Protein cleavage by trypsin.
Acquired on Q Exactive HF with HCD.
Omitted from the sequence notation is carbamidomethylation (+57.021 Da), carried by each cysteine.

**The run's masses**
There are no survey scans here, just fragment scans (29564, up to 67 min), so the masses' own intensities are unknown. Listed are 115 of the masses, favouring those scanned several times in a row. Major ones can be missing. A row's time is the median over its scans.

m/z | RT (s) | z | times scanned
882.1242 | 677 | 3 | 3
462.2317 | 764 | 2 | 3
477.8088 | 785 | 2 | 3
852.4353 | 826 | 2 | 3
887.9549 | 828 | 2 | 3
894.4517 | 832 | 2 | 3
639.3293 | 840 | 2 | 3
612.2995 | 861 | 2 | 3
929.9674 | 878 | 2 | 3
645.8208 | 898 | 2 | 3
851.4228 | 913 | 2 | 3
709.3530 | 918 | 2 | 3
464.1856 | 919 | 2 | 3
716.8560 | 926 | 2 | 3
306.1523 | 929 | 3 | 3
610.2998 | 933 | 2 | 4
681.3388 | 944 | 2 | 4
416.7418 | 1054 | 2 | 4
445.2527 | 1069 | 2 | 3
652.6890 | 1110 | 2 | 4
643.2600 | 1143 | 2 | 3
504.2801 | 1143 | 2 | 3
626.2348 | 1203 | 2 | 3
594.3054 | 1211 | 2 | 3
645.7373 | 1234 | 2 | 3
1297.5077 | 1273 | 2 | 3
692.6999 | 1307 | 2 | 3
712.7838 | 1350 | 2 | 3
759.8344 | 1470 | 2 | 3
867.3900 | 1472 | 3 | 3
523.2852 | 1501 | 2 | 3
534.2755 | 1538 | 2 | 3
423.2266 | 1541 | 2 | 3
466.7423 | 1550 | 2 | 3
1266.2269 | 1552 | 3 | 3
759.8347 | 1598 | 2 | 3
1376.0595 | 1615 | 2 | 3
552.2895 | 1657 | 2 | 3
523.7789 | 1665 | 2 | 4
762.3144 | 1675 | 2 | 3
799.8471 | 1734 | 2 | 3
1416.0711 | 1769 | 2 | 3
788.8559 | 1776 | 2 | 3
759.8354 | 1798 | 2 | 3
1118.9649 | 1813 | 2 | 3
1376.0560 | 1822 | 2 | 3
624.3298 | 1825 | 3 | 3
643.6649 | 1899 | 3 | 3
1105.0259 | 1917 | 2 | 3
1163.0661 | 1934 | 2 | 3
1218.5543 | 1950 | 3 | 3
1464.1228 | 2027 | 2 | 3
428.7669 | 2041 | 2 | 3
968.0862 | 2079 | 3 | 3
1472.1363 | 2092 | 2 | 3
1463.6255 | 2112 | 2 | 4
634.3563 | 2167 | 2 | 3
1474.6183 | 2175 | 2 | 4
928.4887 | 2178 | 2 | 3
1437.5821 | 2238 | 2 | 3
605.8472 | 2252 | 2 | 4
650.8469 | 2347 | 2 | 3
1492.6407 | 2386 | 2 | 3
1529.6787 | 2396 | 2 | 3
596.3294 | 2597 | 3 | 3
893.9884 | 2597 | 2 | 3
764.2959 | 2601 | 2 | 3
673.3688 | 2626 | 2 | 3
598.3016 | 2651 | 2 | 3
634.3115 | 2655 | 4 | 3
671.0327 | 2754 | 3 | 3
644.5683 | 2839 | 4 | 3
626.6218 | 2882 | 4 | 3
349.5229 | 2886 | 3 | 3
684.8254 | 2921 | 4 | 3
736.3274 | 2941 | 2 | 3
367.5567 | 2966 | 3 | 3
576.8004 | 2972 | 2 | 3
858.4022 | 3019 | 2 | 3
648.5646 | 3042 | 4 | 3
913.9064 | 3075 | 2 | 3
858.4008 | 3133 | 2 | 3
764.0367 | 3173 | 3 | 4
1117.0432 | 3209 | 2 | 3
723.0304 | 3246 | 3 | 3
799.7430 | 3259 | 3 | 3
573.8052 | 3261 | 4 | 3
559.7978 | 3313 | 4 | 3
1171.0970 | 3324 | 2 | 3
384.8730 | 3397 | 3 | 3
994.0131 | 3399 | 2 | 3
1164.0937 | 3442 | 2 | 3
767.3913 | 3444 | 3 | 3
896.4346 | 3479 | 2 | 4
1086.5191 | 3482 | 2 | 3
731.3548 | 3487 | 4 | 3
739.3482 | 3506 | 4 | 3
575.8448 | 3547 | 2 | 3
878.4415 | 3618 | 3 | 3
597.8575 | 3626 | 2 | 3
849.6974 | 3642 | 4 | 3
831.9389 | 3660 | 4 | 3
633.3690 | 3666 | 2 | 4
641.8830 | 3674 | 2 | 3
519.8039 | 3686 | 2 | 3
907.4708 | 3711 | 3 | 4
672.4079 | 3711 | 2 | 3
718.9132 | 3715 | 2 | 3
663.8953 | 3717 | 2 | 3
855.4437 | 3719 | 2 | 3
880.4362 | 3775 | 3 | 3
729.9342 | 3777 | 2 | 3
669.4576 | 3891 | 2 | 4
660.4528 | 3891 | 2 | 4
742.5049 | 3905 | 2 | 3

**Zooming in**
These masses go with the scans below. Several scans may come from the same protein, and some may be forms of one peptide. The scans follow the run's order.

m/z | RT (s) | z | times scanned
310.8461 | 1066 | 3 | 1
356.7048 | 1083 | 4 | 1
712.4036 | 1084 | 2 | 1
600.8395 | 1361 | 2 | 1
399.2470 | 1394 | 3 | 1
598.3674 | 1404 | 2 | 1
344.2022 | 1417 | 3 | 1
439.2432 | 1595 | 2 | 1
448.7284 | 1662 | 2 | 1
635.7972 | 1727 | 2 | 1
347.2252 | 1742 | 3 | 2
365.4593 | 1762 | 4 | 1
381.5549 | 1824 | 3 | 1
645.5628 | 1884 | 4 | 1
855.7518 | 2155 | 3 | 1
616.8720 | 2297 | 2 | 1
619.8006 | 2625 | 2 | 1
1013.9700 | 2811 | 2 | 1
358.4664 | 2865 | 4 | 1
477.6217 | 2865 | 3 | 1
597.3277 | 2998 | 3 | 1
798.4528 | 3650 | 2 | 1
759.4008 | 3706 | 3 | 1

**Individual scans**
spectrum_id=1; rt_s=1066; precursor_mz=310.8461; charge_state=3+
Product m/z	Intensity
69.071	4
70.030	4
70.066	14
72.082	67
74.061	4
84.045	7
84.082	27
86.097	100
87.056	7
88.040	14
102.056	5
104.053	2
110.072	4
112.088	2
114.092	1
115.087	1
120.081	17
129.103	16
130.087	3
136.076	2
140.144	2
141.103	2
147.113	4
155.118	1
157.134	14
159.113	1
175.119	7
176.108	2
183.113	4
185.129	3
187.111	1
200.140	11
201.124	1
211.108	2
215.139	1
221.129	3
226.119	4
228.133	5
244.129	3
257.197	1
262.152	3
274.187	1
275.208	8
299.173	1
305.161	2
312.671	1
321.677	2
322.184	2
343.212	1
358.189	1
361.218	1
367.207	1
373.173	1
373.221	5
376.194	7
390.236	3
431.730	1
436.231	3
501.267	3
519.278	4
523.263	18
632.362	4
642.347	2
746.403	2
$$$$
Assignments: y1 = 147.113 | y1²⁺ = 74.061 | y2 = 275.208 | y3 = 390.236 | y4 = 519.278 | y5 = 632.362 | y6 = 746.403 | b2 = 185.129 | b3 = 299.173 | y1-H2O = 129.103 | y1-NH3 = 130.087 | y2-H2O = 257.197 | y4-H2O = 501.267 | a2 = 157.134 | int(EDK) = 373.173 | imm. E-H2O = 84.045 | imm. K-NH3 = 84.082 | imm. L/I = 86.097 | imm. N = 87.056 | imm. D = 88.040 | imm. E = 102.056
Possible peptides:
1) AINLEDKK [99%]

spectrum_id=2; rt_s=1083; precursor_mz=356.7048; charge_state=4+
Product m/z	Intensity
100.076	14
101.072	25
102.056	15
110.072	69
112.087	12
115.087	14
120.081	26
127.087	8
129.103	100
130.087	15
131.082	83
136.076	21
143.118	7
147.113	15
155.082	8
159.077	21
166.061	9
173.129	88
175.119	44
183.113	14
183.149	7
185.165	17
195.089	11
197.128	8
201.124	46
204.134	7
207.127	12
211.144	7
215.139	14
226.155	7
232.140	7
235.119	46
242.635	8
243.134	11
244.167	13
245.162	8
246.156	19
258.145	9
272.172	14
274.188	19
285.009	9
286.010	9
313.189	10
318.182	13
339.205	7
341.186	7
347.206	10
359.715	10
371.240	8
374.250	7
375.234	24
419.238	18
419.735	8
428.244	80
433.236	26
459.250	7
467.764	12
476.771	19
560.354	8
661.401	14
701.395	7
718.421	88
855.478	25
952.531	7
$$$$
Assignments: y1 = 175.119 | y2 = 274.188 | y3 = 375.234 | y5 = 560.354 | y6 = 661.401 | y7 = 718.421 | y7²⁺ = 359.715 | y8 = 855.478 | y8²⁺ = 428.244 | y9 = 952.531 | y9²⁺ = 476.771 | y9³⁺ = 318.182 | b2 = 159.077 | y7-NH3 = 701.395 | y8-H2O²⁺ = 419.238 | y8-NH3²⁺ = 419.735 | y9-H2O²⁺ = 467.764 | b4-H2O = 341.186 | a2 = 131.082 | int(TV-CO) = 173.129 | int(TV-H2O) = 183.113 | int(LP-CO) = 183.149 | int(HG) = 195.089 | int(TV) = 201.124 | int(LP) = 211.144 | int(PH) = 235.119 | imm. H = 110.072 | imm. R-NH3 = 112.087
Possible peptides:
1) SATVLPHGTGKTVR [99%]

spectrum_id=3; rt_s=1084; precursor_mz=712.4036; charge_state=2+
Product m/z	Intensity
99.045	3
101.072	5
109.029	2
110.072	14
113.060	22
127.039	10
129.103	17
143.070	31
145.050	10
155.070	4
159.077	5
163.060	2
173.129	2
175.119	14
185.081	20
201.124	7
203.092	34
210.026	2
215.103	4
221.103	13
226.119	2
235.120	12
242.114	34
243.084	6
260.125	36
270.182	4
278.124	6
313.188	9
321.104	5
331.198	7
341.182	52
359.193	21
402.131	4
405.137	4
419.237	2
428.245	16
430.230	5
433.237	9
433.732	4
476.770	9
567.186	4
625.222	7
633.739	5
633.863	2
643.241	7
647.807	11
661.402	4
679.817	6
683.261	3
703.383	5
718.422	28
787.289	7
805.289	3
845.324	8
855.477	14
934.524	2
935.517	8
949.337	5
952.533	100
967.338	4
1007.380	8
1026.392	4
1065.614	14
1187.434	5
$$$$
Same neutral mass as scan 2, at another charge and at about the same time. The peaks in common include that scan's b2, y1, y6, y7, y8, y8²⁺, y9 and y9²⁺.
Assignments: y1 = 175.119 | y6 = 661.402 | y7 = 718.422 | y8 = 855.477 | y8²⁺ = 428.245 | y9 = 952.533 | y9²⁺ = 476.770 | y10 = 1065.614 | b2 = 159.077 | b3 = 260.125 | b4 = 359.193 | y8-H2O²⁺ = 419.237 | y9-H2O = 934.524 | b3-H2O = 242.114 | b4-H2O = 341.182 | a4 = 331.198 | int(TV-CO) = 173.129 | int(TV) = 201.124 | int(PH) = 235.120 | imm. H = 110.072
Possible peptides:
1) SATVLPHGTGKTVR [99%]

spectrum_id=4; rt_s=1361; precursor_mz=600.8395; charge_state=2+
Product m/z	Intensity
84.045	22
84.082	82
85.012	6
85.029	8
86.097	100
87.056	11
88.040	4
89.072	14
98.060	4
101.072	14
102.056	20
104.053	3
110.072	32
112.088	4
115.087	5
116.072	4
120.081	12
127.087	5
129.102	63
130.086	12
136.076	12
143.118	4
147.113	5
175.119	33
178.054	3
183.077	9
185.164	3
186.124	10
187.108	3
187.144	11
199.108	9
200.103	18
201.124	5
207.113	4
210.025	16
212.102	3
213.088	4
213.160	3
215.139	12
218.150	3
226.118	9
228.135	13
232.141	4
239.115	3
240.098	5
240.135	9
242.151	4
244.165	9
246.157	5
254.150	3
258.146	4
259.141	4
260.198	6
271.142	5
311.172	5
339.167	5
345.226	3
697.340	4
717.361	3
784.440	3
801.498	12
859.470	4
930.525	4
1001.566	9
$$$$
Assignments: y1 = 175.119 | y2 = 232.141 | y3 = 345.226 | y7 = 801.498 | y8 = 930.525 | y9 = 1001.566 | b2 = 200.103 | b3 = 271.142 | b2-NH3 = 183.077 | imm. E-H2O = 84.045 | imm. K-NH3 = 84.082 | imm. L/I = 86.097 | imm. N = 87.056 | imm. Q = 101.072 | imm. E = 102.056 | imm. R-NH3 = 112.088
Possible peptides:
1) AQAETNKILGR [98%]

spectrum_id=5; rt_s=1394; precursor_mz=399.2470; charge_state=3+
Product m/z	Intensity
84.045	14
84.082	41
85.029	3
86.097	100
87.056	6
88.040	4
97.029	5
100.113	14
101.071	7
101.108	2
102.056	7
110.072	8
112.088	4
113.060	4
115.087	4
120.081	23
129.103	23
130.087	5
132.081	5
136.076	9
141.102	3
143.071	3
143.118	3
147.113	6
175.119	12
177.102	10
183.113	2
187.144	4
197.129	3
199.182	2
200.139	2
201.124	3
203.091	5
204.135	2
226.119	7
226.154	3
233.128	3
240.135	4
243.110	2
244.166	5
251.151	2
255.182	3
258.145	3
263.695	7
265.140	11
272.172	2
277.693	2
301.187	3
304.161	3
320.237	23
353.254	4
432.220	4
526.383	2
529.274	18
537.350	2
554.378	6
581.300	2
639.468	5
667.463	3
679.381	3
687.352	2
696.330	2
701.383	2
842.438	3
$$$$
Assignments: y1 = 175.119 | y2 = 304.161 | y3 = 432.220 | y4 = 529.274 | y4²⁺ = 265.140 | b5 = 554.378 | b5²⁺ = 277.693 | b6 = 667.463 | b5-NH3 = 537.350 | a1 = 101.108 | a5 = 526.383 | a6 = 639.468 | imm. E-H2O = 84.045 | imm. K-NH3 = 84.082 | imm. L/I = 86.097 | imm. Q = 101.071 | imm. E = 102.056 | imm. R-NH3 = 112.088
Possible peptides:
1) KRVGLLPQER [99%]

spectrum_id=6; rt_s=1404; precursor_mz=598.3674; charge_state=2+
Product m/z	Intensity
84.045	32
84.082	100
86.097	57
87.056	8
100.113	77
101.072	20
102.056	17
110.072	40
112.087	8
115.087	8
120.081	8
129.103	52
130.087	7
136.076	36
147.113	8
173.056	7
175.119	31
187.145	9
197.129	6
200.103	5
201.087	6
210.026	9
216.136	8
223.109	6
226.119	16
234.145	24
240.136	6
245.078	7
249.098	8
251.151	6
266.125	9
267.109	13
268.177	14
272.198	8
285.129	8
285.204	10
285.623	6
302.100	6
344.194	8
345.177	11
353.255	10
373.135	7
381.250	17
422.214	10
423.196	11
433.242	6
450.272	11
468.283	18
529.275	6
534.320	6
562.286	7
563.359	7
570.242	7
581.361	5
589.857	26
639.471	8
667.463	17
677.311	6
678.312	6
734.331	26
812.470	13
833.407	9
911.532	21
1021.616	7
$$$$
The same neutral mass as scan 5, in a different charge state and at about the same time. Shared peaks include scan 5's b6, y1 and y4.
Assignments: y1 = 175.119 | y4 = 529.275 | y7 = 812.470 | y8 = 911.532 | y9²⁺ = 534.320 | b2 = 285.204 | b6 = 667.463 | b9 = 1021.616 | b2-NH3 = 268.177 | a6 = 639.471 | precursor-NH3²⁺ = 589.857 | int(GLLP) = 381.250 | imm. E-H2O = 84.045 | imm. K-NH3 = 84.082 | imm. L/I = 86.097 | imm. Q = 101.072 | imm. E = 102.056 | imm. R-NH3 = 112.087
Possible peptides:
1) KRVGLLPQER [99%]

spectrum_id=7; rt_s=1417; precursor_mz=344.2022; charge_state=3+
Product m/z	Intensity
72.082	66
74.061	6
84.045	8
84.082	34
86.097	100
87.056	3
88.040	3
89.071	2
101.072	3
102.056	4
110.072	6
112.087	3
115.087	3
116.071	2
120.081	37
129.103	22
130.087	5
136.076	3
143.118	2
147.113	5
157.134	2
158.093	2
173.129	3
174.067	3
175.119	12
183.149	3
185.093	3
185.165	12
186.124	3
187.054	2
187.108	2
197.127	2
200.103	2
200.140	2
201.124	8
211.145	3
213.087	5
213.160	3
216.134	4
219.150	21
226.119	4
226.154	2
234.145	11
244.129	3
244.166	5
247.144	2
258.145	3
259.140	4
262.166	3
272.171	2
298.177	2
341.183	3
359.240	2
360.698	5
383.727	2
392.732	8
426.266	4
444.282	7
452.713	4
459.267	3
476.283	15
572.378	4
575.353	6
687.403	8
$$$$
Assignments: y1 = 147.113 | y1²⁺ = 74.061 | y2 = 234.145 | y4 = 444.282 | y5 = 572.378 | y6 = 687.403 | y7²⁺ = 392.732 | b2 = 247.144 | y1-H2O = 129.103 | y1-NH3 = 130.087 | y2-H2O = 216.134 | y7-H2O²⁺ = 383.727 | a2 = 219.150 | int(IS-CO) = 173.129 | int(PI-CO) = 183.149 | int(PD-CO) = 185.093 | int(IS) = 201.124 | int(PI) = 211.145 | int(PD) = 213.087 | int(KP) = 226.154 | int(DK) = 244.129 | int(PIS) = 298.177 | int(PDK) = 341.183 | imm. V = 72.082 | imm. K-NH3 = 84.082 | imm. L/I = 86.097 | imm. D = 88.040 | imm. F = 120.081
Possible peptides:
1) VFPDKPISK [99%]

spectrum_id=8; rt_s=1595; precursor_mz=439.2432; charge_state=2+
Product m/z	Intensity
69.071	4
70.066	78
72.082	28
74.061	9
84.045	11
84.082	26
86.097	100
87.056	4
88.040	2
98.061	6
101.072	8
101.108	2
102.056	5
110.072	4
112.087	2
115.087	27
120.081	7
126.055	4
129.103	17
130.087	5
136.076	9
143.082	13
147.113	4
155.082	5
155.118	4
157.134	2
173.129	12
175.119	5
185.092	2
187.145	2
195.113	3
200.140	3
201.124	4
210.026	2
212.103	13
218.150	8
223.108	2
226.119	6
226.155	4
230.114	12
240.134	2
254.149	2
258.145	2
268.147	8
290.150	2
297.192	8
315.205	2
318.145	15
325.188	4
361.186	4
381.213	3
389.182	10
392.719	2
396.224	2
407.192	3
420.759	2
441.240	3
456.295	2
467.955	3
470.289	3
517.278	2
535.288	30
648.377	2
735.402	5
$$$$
Assignments: y1 = 147.113 | y2 = 218.150 | y3 = 381.213 | y5 = 535.288 | y5²⁺ = 268.147 | y6 = 648.377 | y7 = 735.402 | b2 = 143.082 | b3 = 230.114 | y1-H2O = 129.103 | y1-NH3 = 130.087 | y2-H2O = 200.140 | y2-NH3 = 201.124 | b3-H2O = 212.103 | b4-H2O = 325.188 | a2 = 115.087 | int(PG) = 155.082 | int(PGY) = 318.145 | int(PGYA) = 389.182 | imm. P = 70.066 | imm. K-NH3 = 84.082 | imm. L/I = 86.097 | imm. K = 101.108 | imm. Y = 136.076
Possible peptides:
1) AASIPGYAK [99%]

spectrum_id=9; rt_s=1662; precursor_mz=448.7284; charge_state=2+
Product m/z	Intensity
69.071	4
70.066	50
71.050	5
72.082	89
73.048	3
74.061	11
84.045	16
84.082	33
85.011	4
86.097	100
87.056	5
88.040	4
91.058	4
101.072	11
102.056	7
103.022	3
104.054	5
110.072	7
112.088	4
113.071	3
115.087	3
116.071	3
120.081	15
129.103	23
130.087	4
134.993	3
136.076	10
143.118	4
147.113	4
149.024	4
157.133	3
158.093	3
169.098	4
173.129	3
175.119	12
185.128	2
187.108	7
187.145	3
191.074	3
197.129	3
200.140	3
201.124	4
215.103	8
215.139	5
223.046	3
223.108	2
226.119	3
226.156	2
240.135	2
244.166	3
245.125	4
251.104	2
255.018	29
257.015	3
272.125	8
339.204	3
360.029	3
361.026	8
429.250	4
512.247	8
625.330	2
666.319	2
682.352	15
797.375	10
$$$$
Assignments: y1 = 175.119 | y4 = 512.247 | y5 = 625.330 | y6 = 682.352 | y7 = 797.375 | b2 = 215.103 | b3 = 272.125 | y1-NH3 = 158.093 | y2-NH3 = 245.125 | a2 = 187.108 | int(LS-CO) = 173.129 | int(LS) = 201.124 | int(SY-CO) = 223.108 | int(SY) = 251.104 | imm. V = 72.082 | imm. L/I = 86.097 | imm. R-NH3 = 112.088 | imm. Y = 136.076
Possible peptides:
1) VN[Deamidated]GLSYSR [75%]

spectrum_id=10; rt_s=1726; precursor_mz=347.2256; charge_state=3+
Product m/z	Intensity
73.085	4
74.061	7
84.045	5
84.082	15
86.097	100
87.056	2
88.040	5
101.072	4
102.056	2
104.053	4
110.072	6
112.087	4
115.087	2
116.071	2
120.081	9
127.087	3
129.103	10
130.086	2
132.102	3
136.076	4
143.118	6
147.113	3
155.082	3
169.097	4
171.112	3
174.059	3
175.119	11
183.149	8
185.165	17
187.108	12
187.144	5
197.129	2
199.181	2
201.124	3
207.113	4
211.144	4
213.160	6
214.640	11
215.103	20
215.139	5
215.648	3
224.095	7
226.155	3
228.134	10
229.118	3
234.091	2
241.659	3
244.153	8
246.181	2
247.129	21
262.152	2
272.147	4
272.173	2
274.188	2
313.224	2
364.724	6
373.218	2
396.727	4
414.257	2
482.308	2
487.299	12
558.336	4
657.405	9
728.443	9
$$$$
Assignments: y1 = 175.119 | y2 = 262.152 | y4 = 487.299 | y4²⁺ = 244.153 | y6 = 657.405 | y7 = 728.443 | y7²⁺ = 364.724 | y8²⁺ = 414.257 | b2 = 213.160 | y3-NH3 = 373.218 | a2 = 185.165 | int(VA-CO) = 143.118 | int(VA) = 171.112 | int(LP-CO) = 183.149 | int(LP) = 211.144 | int(PK) = 226.155 | int(VAG) = 228.134 | imm. K-NH3 = 84.082 | imm. L/I = 86.097 | imm. R-NH3 = 112.087
Possible peptides:
1) VIVAGLPKSR [99%]

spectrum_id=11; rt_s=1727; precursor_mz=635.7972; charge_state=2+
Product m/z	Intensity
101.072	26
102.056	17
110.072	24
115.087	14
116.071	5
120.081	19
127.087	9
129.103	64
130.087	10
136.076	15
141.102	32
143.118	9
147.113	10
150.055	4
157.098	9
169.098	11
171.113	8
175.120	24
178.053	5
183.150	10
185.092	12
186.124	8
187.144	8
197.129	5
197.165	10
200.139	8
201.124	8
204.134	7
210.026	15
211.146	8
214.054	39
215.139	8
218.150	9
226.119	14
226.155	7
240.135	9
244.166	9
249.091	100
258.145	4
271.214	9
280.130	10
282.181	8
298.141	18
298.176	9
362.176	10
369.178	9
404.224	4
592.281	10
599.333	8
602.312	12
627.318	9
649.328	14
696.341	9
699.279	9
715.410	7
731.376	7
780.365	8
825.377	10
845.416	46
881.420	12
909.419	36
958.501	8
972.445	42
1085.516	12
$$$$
Assignments: y1 = 147.113 | y6 = 699.279 | y8 = 909.419 | b2 = 249.091 | b3 = 362.176 | y1-H2O = 129.103 | y1-NH3 = 130.087 | y8-CH4SO = 845.416 | y9-CH4SO = 958.501 | b2-CH4SO = 185.092 | b3-CH4SO = 298.176
Possible peptides:
1) TM[Oxidation]IPLGSCTM[Oxidation]K [90%]

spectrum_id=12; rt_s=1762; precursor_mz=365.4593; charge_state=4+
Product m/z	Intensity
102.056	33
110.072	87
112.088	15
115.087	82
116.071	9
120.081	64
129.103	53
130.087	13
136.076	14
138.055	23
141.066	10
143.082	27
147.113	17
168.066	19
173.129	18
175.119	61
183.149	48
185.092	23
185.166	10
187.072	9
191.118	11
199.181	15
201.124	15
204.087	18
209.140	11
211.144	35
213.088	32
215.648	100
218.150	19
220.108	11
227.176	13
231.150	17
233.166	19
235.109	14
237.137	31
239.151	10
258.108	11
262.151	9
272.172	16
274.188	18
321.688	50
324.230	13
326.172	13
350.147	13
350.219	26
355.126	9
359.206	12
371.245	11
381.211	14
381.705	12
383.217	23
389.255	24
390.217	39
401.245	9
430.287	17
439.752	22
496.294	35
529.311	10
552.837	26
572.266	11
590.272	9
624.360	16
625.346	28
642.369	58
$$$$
Assignments: y1 = 175.119 | y3 = 430.287 | y3²⁺ = 215.648 | y5 = 642.369 | y5²⁺ = 321.688 | y6²⁺ = 390.217 | y7²⁺ = 439.752 | y8²⁺ = 496.294 | y9²⁺ = 552.837 | y10³⁺ = 401.245 | b2 = 143.082 | b3 = 258.108 | y5-H2O = 624.360 | y5-NH3 = 625.346 | y6-H2O²⁺ = 381.211 | y6-NH3²⁺ = 381.705 | a2 = 115.087 | int(PI-CO) = 183.149 | int(DP-CO) = 185.092 | int(AD) = 187.072 | int(II-CO) = 199.181 | int(VH-CO) = 209.140 | int(PI) = 211.144 | int(DP) = 213.088 | int(II) = 227.176 | int(VH) = 237.137 | int(PII) = 324.230 | int(DPI) = 326.172 | int(HPD) = 350.147 | int(IVH) = 350.219 | imm. H = 110.072 | imm. R-NH3 = 112.088
Possible peptides:
1) AADPIIVHPDVRR [99%]

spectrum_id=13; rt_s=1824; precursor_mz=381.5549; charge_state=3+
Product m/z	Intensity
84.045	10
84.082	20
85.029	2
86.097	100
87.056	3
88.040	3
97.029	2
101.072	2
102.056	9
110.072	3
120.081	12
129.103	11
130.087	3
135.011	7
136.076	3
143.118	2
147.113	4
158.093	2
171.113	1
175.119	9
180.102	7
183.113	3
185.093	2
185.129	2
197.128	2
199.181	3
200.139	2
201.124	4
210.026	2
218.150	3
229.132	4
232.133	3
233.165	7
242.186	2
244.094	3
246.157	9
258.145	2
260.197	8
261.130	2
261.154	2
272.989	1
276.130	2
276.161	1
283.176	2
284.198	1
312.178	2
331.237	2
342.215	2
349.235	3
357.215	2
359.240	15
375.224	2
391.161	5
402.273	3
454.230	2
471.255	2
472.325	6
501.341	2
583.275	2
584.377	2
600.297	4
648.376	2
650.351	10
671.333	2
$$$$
Assignments: y1 = 175.119 | y2 = 246.157 | y3 = 359.240 | y4 = 472.325 | b2 = 242.186 | b3 = 357.215 | b4 = 471.255 | b5 = 600.297 | b6 = 671.333 | y1-NH3 = 158.093 | y2-NH3 = 229.132 | y3-NH3 = 342.215 | b4-NH3 = 454.230 | b5-NH3 = 583.275 | int(AL) = 185.129 | int(NE) = 244.094 | imm. E-H2O = 84.045 | imm. K-NH3 = 84.082 | imm. L/I = 86.097 | imm. N = 87.056 | imm. D = 88.040 | imm. E = 102.056
Possible peptides:
1) KLDNEALLAR [99%]

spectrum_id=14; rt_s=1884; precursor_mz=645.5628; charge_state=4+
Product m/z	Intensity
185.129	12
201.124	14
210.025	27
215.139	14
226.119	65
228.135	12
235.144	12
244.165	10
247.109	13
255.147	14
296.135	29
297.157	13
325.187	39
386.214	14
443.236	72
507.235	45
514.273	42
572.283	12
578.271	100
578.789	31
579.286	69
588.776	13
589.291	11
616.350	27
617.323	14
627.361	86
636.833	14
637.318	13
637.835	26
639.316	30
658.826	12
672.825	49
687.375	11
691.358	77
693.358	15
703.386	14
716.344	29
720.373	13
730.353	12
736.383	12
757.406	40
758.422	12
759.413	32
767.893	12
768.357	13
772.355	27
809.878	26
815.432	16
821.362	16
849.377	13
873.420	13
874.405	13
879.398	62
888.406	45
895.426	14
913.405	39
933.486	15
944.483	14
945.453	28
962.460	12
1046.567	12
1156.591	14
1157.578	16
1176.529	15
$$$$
Assignments: y5 = 507.235 | y6 = 578.271 | y7 = 691.358 | b3 = 296.135 | b7 = 639.316 | b11²⁺ = 588.776 | b13²⁺ = 672.825 | b14²⁺ = 716.344 | b18²⁺ = 888.406 | y4-CH4SO = 386.214 | y5-CH4SO = 443.236 | y6-CH4SO = 514.273 | y7-CH4SO = 627.361 | y19-NH3²⁺ = 962.460 | b6-H2O²⁺ = 247.109 | b8-H2O = 720.373 | b15-NH3²⁺ = 772.355 | b18-H2O²⁺ = 879.398 | int(QPA) = 297.157
Possible peptides:
1) SAHGASKVYM[Oxidation]QPASEGTGIIAGGAM[Oxidation]R [90%]

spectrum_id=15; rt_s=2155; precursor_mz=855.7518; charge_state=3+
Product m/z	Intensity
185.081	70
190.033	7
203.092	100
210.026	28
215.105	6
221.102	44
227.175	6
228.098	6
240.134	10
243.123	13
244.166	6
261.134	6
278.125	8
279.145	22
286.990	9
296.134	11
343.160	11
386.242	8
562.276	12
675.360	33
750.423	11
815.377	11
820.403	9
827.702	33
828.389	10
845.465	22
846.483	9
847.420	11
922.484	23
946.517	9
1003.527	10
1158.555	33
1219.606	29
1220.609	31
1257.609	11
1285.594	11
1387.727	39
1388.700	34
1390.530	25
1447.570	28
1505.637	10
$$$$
Assignments: y6 = 562.276 | y7 = 675.360 | y9 = 845.465 | y10 = 946.517 | y11 = 1003.527 | y13 = 1219.606 | y15 = 1387.727 | b3 = 296.134 | b3-H2O = 278.125 | b11-H2O = 1158.555 | int(ASKV) = 386.242 | y13 iso1 = 1220.609
Possible peptides:
1) SAHGASKVYM[Oxidation]QPASEGTGIIAGGAMR as its M+2 isotope [85%]

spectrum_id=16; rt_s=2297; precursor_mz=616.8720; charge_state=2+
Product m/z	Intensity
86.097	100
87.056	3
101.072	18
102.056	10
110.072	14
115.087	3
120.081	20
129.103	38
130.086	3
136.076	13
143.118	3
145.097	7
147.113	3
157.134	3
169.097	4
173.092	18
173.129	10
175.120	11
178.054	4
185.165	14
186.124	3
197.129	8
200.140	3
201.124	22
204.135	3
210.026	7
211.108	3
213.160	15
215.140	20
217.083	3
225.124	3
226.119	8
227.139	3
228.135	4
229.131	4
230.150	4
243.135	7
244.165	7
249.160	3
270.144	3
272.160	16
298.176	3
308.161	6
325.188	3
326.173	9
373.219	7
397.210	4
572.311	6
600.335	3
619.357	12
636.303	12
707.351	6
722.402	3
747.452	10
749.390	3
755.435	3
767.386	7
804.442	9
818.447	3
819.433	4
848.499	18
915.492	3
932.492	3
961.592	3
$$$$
Assignments: y1 = 175.120 | y3 = 373.219 | y5 = 619.357 | y6 = 747.452 | y7 = 848.499 | y8 = 961.592 | b2 = 173.092 | b3 = 272.160 | a2 = 145.097 | a3 = 244.165 | imm. L/I = 86.097 | imm. F = 120.081
Possible peptides:
1) TAVITKVFPTR [99%]

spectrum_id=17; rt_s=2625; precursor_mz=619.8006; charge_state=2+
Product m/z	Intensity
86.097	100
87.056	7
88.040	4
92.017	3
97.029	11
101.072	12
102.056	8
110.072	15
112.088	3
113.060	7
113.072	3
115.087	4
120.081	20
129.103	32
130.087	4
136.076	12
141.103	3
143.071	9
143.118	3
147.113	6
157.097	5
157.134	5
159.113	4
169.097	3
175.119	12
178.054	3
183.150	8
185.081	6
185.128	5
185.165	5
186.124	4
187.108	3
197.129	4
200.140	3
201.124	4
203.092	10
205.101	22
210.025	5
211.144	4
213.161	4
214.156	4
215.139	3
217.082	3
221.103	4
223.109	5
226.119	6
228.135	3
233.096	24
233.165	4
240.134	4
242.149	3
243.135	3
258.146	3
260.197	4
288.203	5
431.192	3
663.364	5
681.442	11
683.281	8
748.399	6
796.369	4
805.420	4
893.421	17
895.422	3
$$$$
Assignments: y1 = 147.113 | y6 = 683.281 | y7 = 796.369 | y8 = 893.421 | b2 = 233.096 | y1-H2O = 129.103 | y1-NH3 = 130.087 | a2 = 205.101 | int(LGS-H2O) = 240.134 | int(LGS) = 258.146 | imm. L/I = 86.097
Possible peptides:
1) TMIPLGSCTMK [99%]

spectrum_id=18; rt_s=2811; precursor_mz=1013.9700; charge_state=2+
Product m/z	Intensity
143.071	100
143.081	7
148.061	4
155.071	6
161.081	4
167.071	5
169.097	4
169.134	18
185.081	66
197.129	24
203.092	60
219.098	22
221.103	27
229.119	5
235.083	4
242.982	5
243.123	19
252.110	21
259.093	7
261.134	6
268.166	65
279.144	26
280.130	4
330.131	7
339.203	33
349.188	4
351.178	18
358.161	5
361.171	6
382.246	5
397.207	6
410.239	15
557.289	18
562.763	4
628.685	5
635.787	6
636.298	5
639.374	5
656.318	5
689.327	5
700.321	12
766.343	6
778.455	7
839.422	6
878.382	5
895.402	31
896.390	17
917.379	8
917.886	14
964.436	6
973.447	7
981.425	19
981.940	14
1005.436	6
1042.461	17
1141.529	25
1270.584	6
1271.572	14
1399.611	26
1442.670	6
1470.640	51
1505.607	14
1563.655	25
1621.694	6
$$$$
Assignments: y1 = 148.061 | y2 = 219.098 | y4 = 361.171 | y6 = 557.289 | b2 = 252.110 | b3 = 351.178 | b8 = 766.343 | b9 = 895.402 | b10 = 1042.461 | b11 = 1141.529 | b12 = 1270.584 | b12²⁺ = 635.787 | b13 = 1399.611 | b13²⁺ = 700.321 | b14 = 1470.640 | b2-NH3 = 235.083 | b11-NH3²⁺ = 562.763 | int(APV) = 268.166 | int(EEA) = 330.131 | int(APVA) = 339.203 | int(VEE) = 358.161 | int(EAPV) = 397.207 | int(PVAAA) = 410.239
Possible peptides:
1) NHVAGGTEQ[Deamidated]FVEEAPVAAAE [98%]

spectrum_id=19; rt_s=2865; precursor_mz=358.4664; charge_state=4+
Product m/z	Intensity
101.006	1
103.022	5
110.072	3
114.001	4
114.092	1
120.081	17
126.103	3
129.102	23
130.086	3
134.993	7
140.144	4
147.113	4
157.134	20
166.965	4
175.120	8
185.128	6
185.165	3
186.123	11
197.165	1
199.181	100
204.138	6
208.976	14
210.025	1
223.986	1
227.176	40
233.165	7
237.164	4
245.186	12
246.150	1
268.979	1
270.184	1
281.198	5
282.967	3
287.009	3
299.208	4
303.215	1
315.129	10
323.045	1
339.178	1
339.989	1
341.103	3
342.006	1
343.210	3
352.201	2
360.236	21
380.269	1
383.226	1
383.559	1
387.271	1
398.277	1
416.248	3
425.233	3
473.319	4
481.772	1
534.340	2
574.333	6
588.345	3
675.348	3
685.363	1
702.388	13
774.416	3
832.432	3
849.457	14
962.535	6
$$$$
Assignments: y1 = 175.120 | y2 = 303.215 | y3 = 360.236 | y4 = 473.319 | y4²⁺ = 237.164 | y5 = 588.345 | y6 = 702.388 | y7 = 849.457 | y7²⁺ = 425.233 | y8 = 962.535 | y8²⁺ = 481.772 | y10²⁺ = 574.333 | y10³⁺ = 383.226 | y11³⁺ = 416.248 | b2 = 185.128 | y3-NH3 = 343.210 | y6-NH3 = 685.363 | y7-NH3 = 832.432 | a2 = 157.134 | int(GKL) = 299.208 | int(IVGK) = 398.277 | imm. F = 120.081 | y10³⁺ iso1 = 383.559
Possible peptides:
1) AIVGKLFNDLGKR [99%]

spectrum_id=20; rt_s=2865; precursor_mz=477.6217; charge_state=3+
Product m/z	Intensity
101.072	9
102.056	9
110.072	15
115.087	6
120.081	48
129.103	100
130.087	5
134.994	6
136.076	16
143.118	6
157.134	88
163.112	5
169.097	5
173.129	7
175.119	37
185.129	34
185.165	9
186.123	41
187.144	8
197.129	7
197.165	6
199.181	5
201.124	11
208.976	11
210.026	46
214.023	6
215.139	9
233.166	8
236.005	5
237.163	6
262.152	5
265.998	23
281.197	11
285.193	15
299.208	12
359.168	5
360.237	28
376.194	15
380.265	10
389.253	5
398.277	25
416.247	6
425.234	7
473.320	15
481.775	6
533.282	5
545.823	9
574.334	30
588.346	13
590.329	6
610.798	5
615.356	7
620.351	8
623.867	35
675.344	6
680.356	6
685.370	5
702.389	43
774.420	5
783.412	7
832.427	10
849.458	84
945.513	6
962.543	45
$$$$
Same neutral mass as scan 19, at another charge and at about the same time. Recurring here: that scan's y5, y6, y7, y7²⁺, y8, y8²⁺, y10²⁺ and y11³⁺.
Assignments: y1 = 175.119 | y3 = 360.237 | y4 = 473.320 | y4²⁺ = 237.163 | y5 = 588.346 | y6 = 702.389 | y7 = 849.458 | y7²⁺ = 425.234 | y8 = 962.543 | y8²⁺ = 481.775 | y9²⁺ = 545.823 | y10²⁺ = 574.334 | y11²⁺ = 623.867 | y11³⁺ = 416.247 | b2 = 185.129 | y6-NH3 = 685.370 | y7-NH3 = 832.427 | y8-NH3 = 945.513 | y11-NH3²⁺ = 615.356 | a2 = 157.134 | int(GK) = 186.123 | int(VGK) = 285.193 | int(GKL) = 299.208 | int(KLF) = 389.253 | int(IVGK) = 398.277 | imm. F = 120.081
Possible peptides:
1) AIVGKLFNDLGKR [99%]

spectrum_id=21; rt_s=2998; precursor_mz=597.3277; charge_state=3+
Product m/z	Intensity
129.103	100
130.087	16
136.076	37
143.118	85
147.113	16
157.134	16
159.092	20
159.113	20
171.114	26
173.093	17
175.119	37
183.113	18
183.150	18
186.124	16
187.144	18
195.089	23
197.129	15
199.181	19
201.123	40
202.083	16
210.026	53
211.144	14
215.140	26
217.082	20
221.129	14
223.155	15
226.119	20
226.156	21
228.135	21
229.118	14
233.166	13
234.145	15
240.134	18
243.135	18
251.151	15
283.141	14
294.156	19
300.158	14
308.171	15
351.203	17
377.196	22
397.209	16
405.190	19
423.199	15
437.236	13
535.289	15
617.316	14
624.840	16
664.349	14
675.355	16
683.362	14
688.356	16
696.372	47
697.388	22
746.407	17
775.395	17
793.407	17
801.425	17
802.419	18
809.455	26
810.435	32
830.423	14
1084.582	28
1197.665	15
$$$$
Assignments: y1 = 147.113 | y2 = 234.145 | y3 = 397.209 | y6 = 696.372 | y7 = 809.455 | y9 = 1084.582 | y10 = 1197.665 | y14²⁺ = 810.435 | b2 = 171.114 | b3 = 300.158 | b13²⁺ = 697.388 | y1-H2O = 129.103 | y1-NH3 = 130.087 | y14-H2O²⁺ = 801.425 | a2 = 143.118 | int(VGH) = 294.156 | int(GHI) = 308.171 | int(EVGH) = 423.199 | imm. Y = 136.076
Possible peptides:
1) GIEVGHIFQLGNKYSK [99%]

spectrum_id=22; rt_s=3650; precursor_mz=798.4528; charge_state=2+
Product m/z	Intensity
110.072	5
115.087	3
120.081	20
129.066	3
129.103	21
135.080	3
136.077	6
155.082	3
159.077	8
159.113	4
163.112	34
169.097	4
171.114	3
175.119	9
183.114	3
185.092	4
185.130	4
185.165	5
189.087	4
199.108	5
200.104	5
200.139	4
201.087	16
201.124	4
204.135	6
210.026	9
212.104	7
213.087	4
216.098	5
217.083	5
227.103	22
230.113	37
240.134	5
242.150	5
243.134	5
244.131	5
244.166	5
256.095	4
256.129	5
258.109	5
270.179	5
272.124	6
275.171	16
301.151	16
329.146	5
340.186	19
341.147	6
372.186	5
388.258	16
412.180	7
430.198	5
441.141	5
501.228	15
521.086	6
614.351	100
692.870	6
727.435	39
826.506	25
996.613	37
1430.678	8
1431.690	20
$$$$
Assignments: y2 = 204.135 | y3 = 275.171 | y4 = 388.258 | y6 = 614.351 | y7 = 727.435 | y8 = 826.506 | y10 = 996.613 | b2 = 159.077 | b3 = 230.113 | b4 = 301.151 | b5 = 430.198 | b6 = 501.228 | y1-H2O = 129.103 | b3-H2O = 212.104 | b5-H2O = 412.180 | int(GA) = 129.066 | int(AV) = 171.114 | int(LA) = 185.130 | int(PE-CO) = 199.108 | int(GAA) = 200.104 | int(AE) = 201.087 | int(PE) = 227.103 | int(LAG) = 242.150 | int(EL) = 243.134 | int(VGL) = 270.179 | int(AAE) = 272.124 | int(GAAE) = 329.146 | int(LPE) = 340.186
Possible peptides:
1) TGAAEAVGLVLPELAGK [99%]

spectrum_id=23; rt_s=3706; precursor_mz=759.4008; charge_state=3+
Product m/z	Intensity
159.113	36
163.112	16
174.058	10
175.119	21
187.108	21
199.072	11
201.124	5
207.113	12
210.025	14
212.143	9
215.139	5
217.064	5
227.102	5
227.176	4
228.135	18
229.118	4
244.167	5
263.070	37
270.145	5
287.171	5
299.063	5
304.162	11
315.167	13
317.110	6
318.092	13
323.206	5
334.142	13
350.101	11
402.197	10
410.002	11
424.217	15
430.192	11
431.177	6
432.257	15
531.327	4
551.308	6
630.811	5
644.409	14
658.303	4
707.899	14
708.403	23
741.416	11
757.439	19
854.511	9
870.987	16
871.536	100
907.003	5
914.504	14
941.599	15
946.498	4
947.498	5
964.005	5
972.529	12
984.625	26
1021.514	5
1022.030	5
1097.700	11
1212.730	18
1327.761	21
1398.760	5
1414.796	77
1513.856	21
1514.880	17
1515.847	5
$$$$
Assignments: y1 = 175.119 | y2 = 304.162 | y3 = 432.257 | y4 = 531.327 | y5 = 644.409 | y7 = 871.536 | y8 = 984.625 | y9 = 1097.700 | y10 = 1212.730 | y11 = 1327.761 | y12 = 1414.796 | y12²⁺ = 707.899 | y13 = 1513.856 | y13²⁺ = 757.439 | y16²⁺ = 870.987 | y17²⁺ = 914.504 | b2 = 187.108 | b3 = 334.142 | y6-NH3 = 741.416 | y7-NH3 = 854.511 | b3-CH4SO = 270.145 | a2 = 159.113 | int(DL-CO) = 201.124 | int(LI) = 227.176 | int(IN) = 228.135 | int(DL) = 229.118 | int(M[Oxidation]D) = 263.070 | int(SGGL) = 315.167 | int(DSGG) = 317.110 | int(SDD) = 318.092 | int(M[Oxidation]DS) = 350.101 | int(SDDL) = 431.177 | y12²⁺ iso1 = 708.403
Possible peptides:
1) SVM[Oxidation]DSGGLVSDDLIINLVKER [99%]

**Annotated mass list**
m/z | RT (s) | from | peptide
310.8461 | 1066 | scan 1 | AINLEDKK
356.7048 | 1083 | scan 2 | SATVLPHGTGKTVR
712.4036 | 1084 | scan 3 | SATVLPHGTGKTVR
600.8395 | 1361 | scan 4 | AQAETNKILGR
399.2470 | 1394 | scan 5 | KRVGLLPQER
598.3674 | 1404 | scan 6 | KRVGLLPQER
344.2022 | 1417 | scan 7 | VFPDKPISK
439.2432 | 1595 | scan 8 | AASIPGYAK
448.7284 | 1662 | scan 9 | VN[Deamidated]GLSYSR (uncertain)
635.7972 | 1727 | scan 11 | TM[Oxidation]IPLGSCTM[Oxidation]K
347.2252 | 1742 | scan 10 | VIVAGLPKSR
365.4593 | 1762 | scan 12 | AADPIIVHPDVRR
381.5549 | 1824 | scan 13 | KLDNEALLAR
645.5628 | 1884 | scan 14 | SAHGASKVYM[Oxidation]QPASEGTGIIAGGAM[Oxidation]R
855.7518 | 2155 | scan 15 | SAHGASKVYM[Oxidation]QPASEGTGIIAGGAMR as its M+2 isotope
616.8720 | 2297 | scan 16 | TAVITKVFPTR
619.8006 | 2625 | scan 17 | TMIPLGSCTMK
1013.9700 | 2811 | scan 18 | NHVAGGTEQ[Deamidated]FVEEAPVAAAE
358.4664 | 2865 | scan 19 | AIVGKLFNDLGKR
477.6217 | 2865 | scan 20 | AIVGKLFNDLGKR
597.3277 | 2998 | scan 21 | GIEVGHIFQLGNKYSK
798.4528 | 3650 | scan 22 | TGAAEAVGLVLPELAGK
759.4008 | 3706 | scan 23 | SVM[Oxidation]DSGGLVSDDLIINLVKER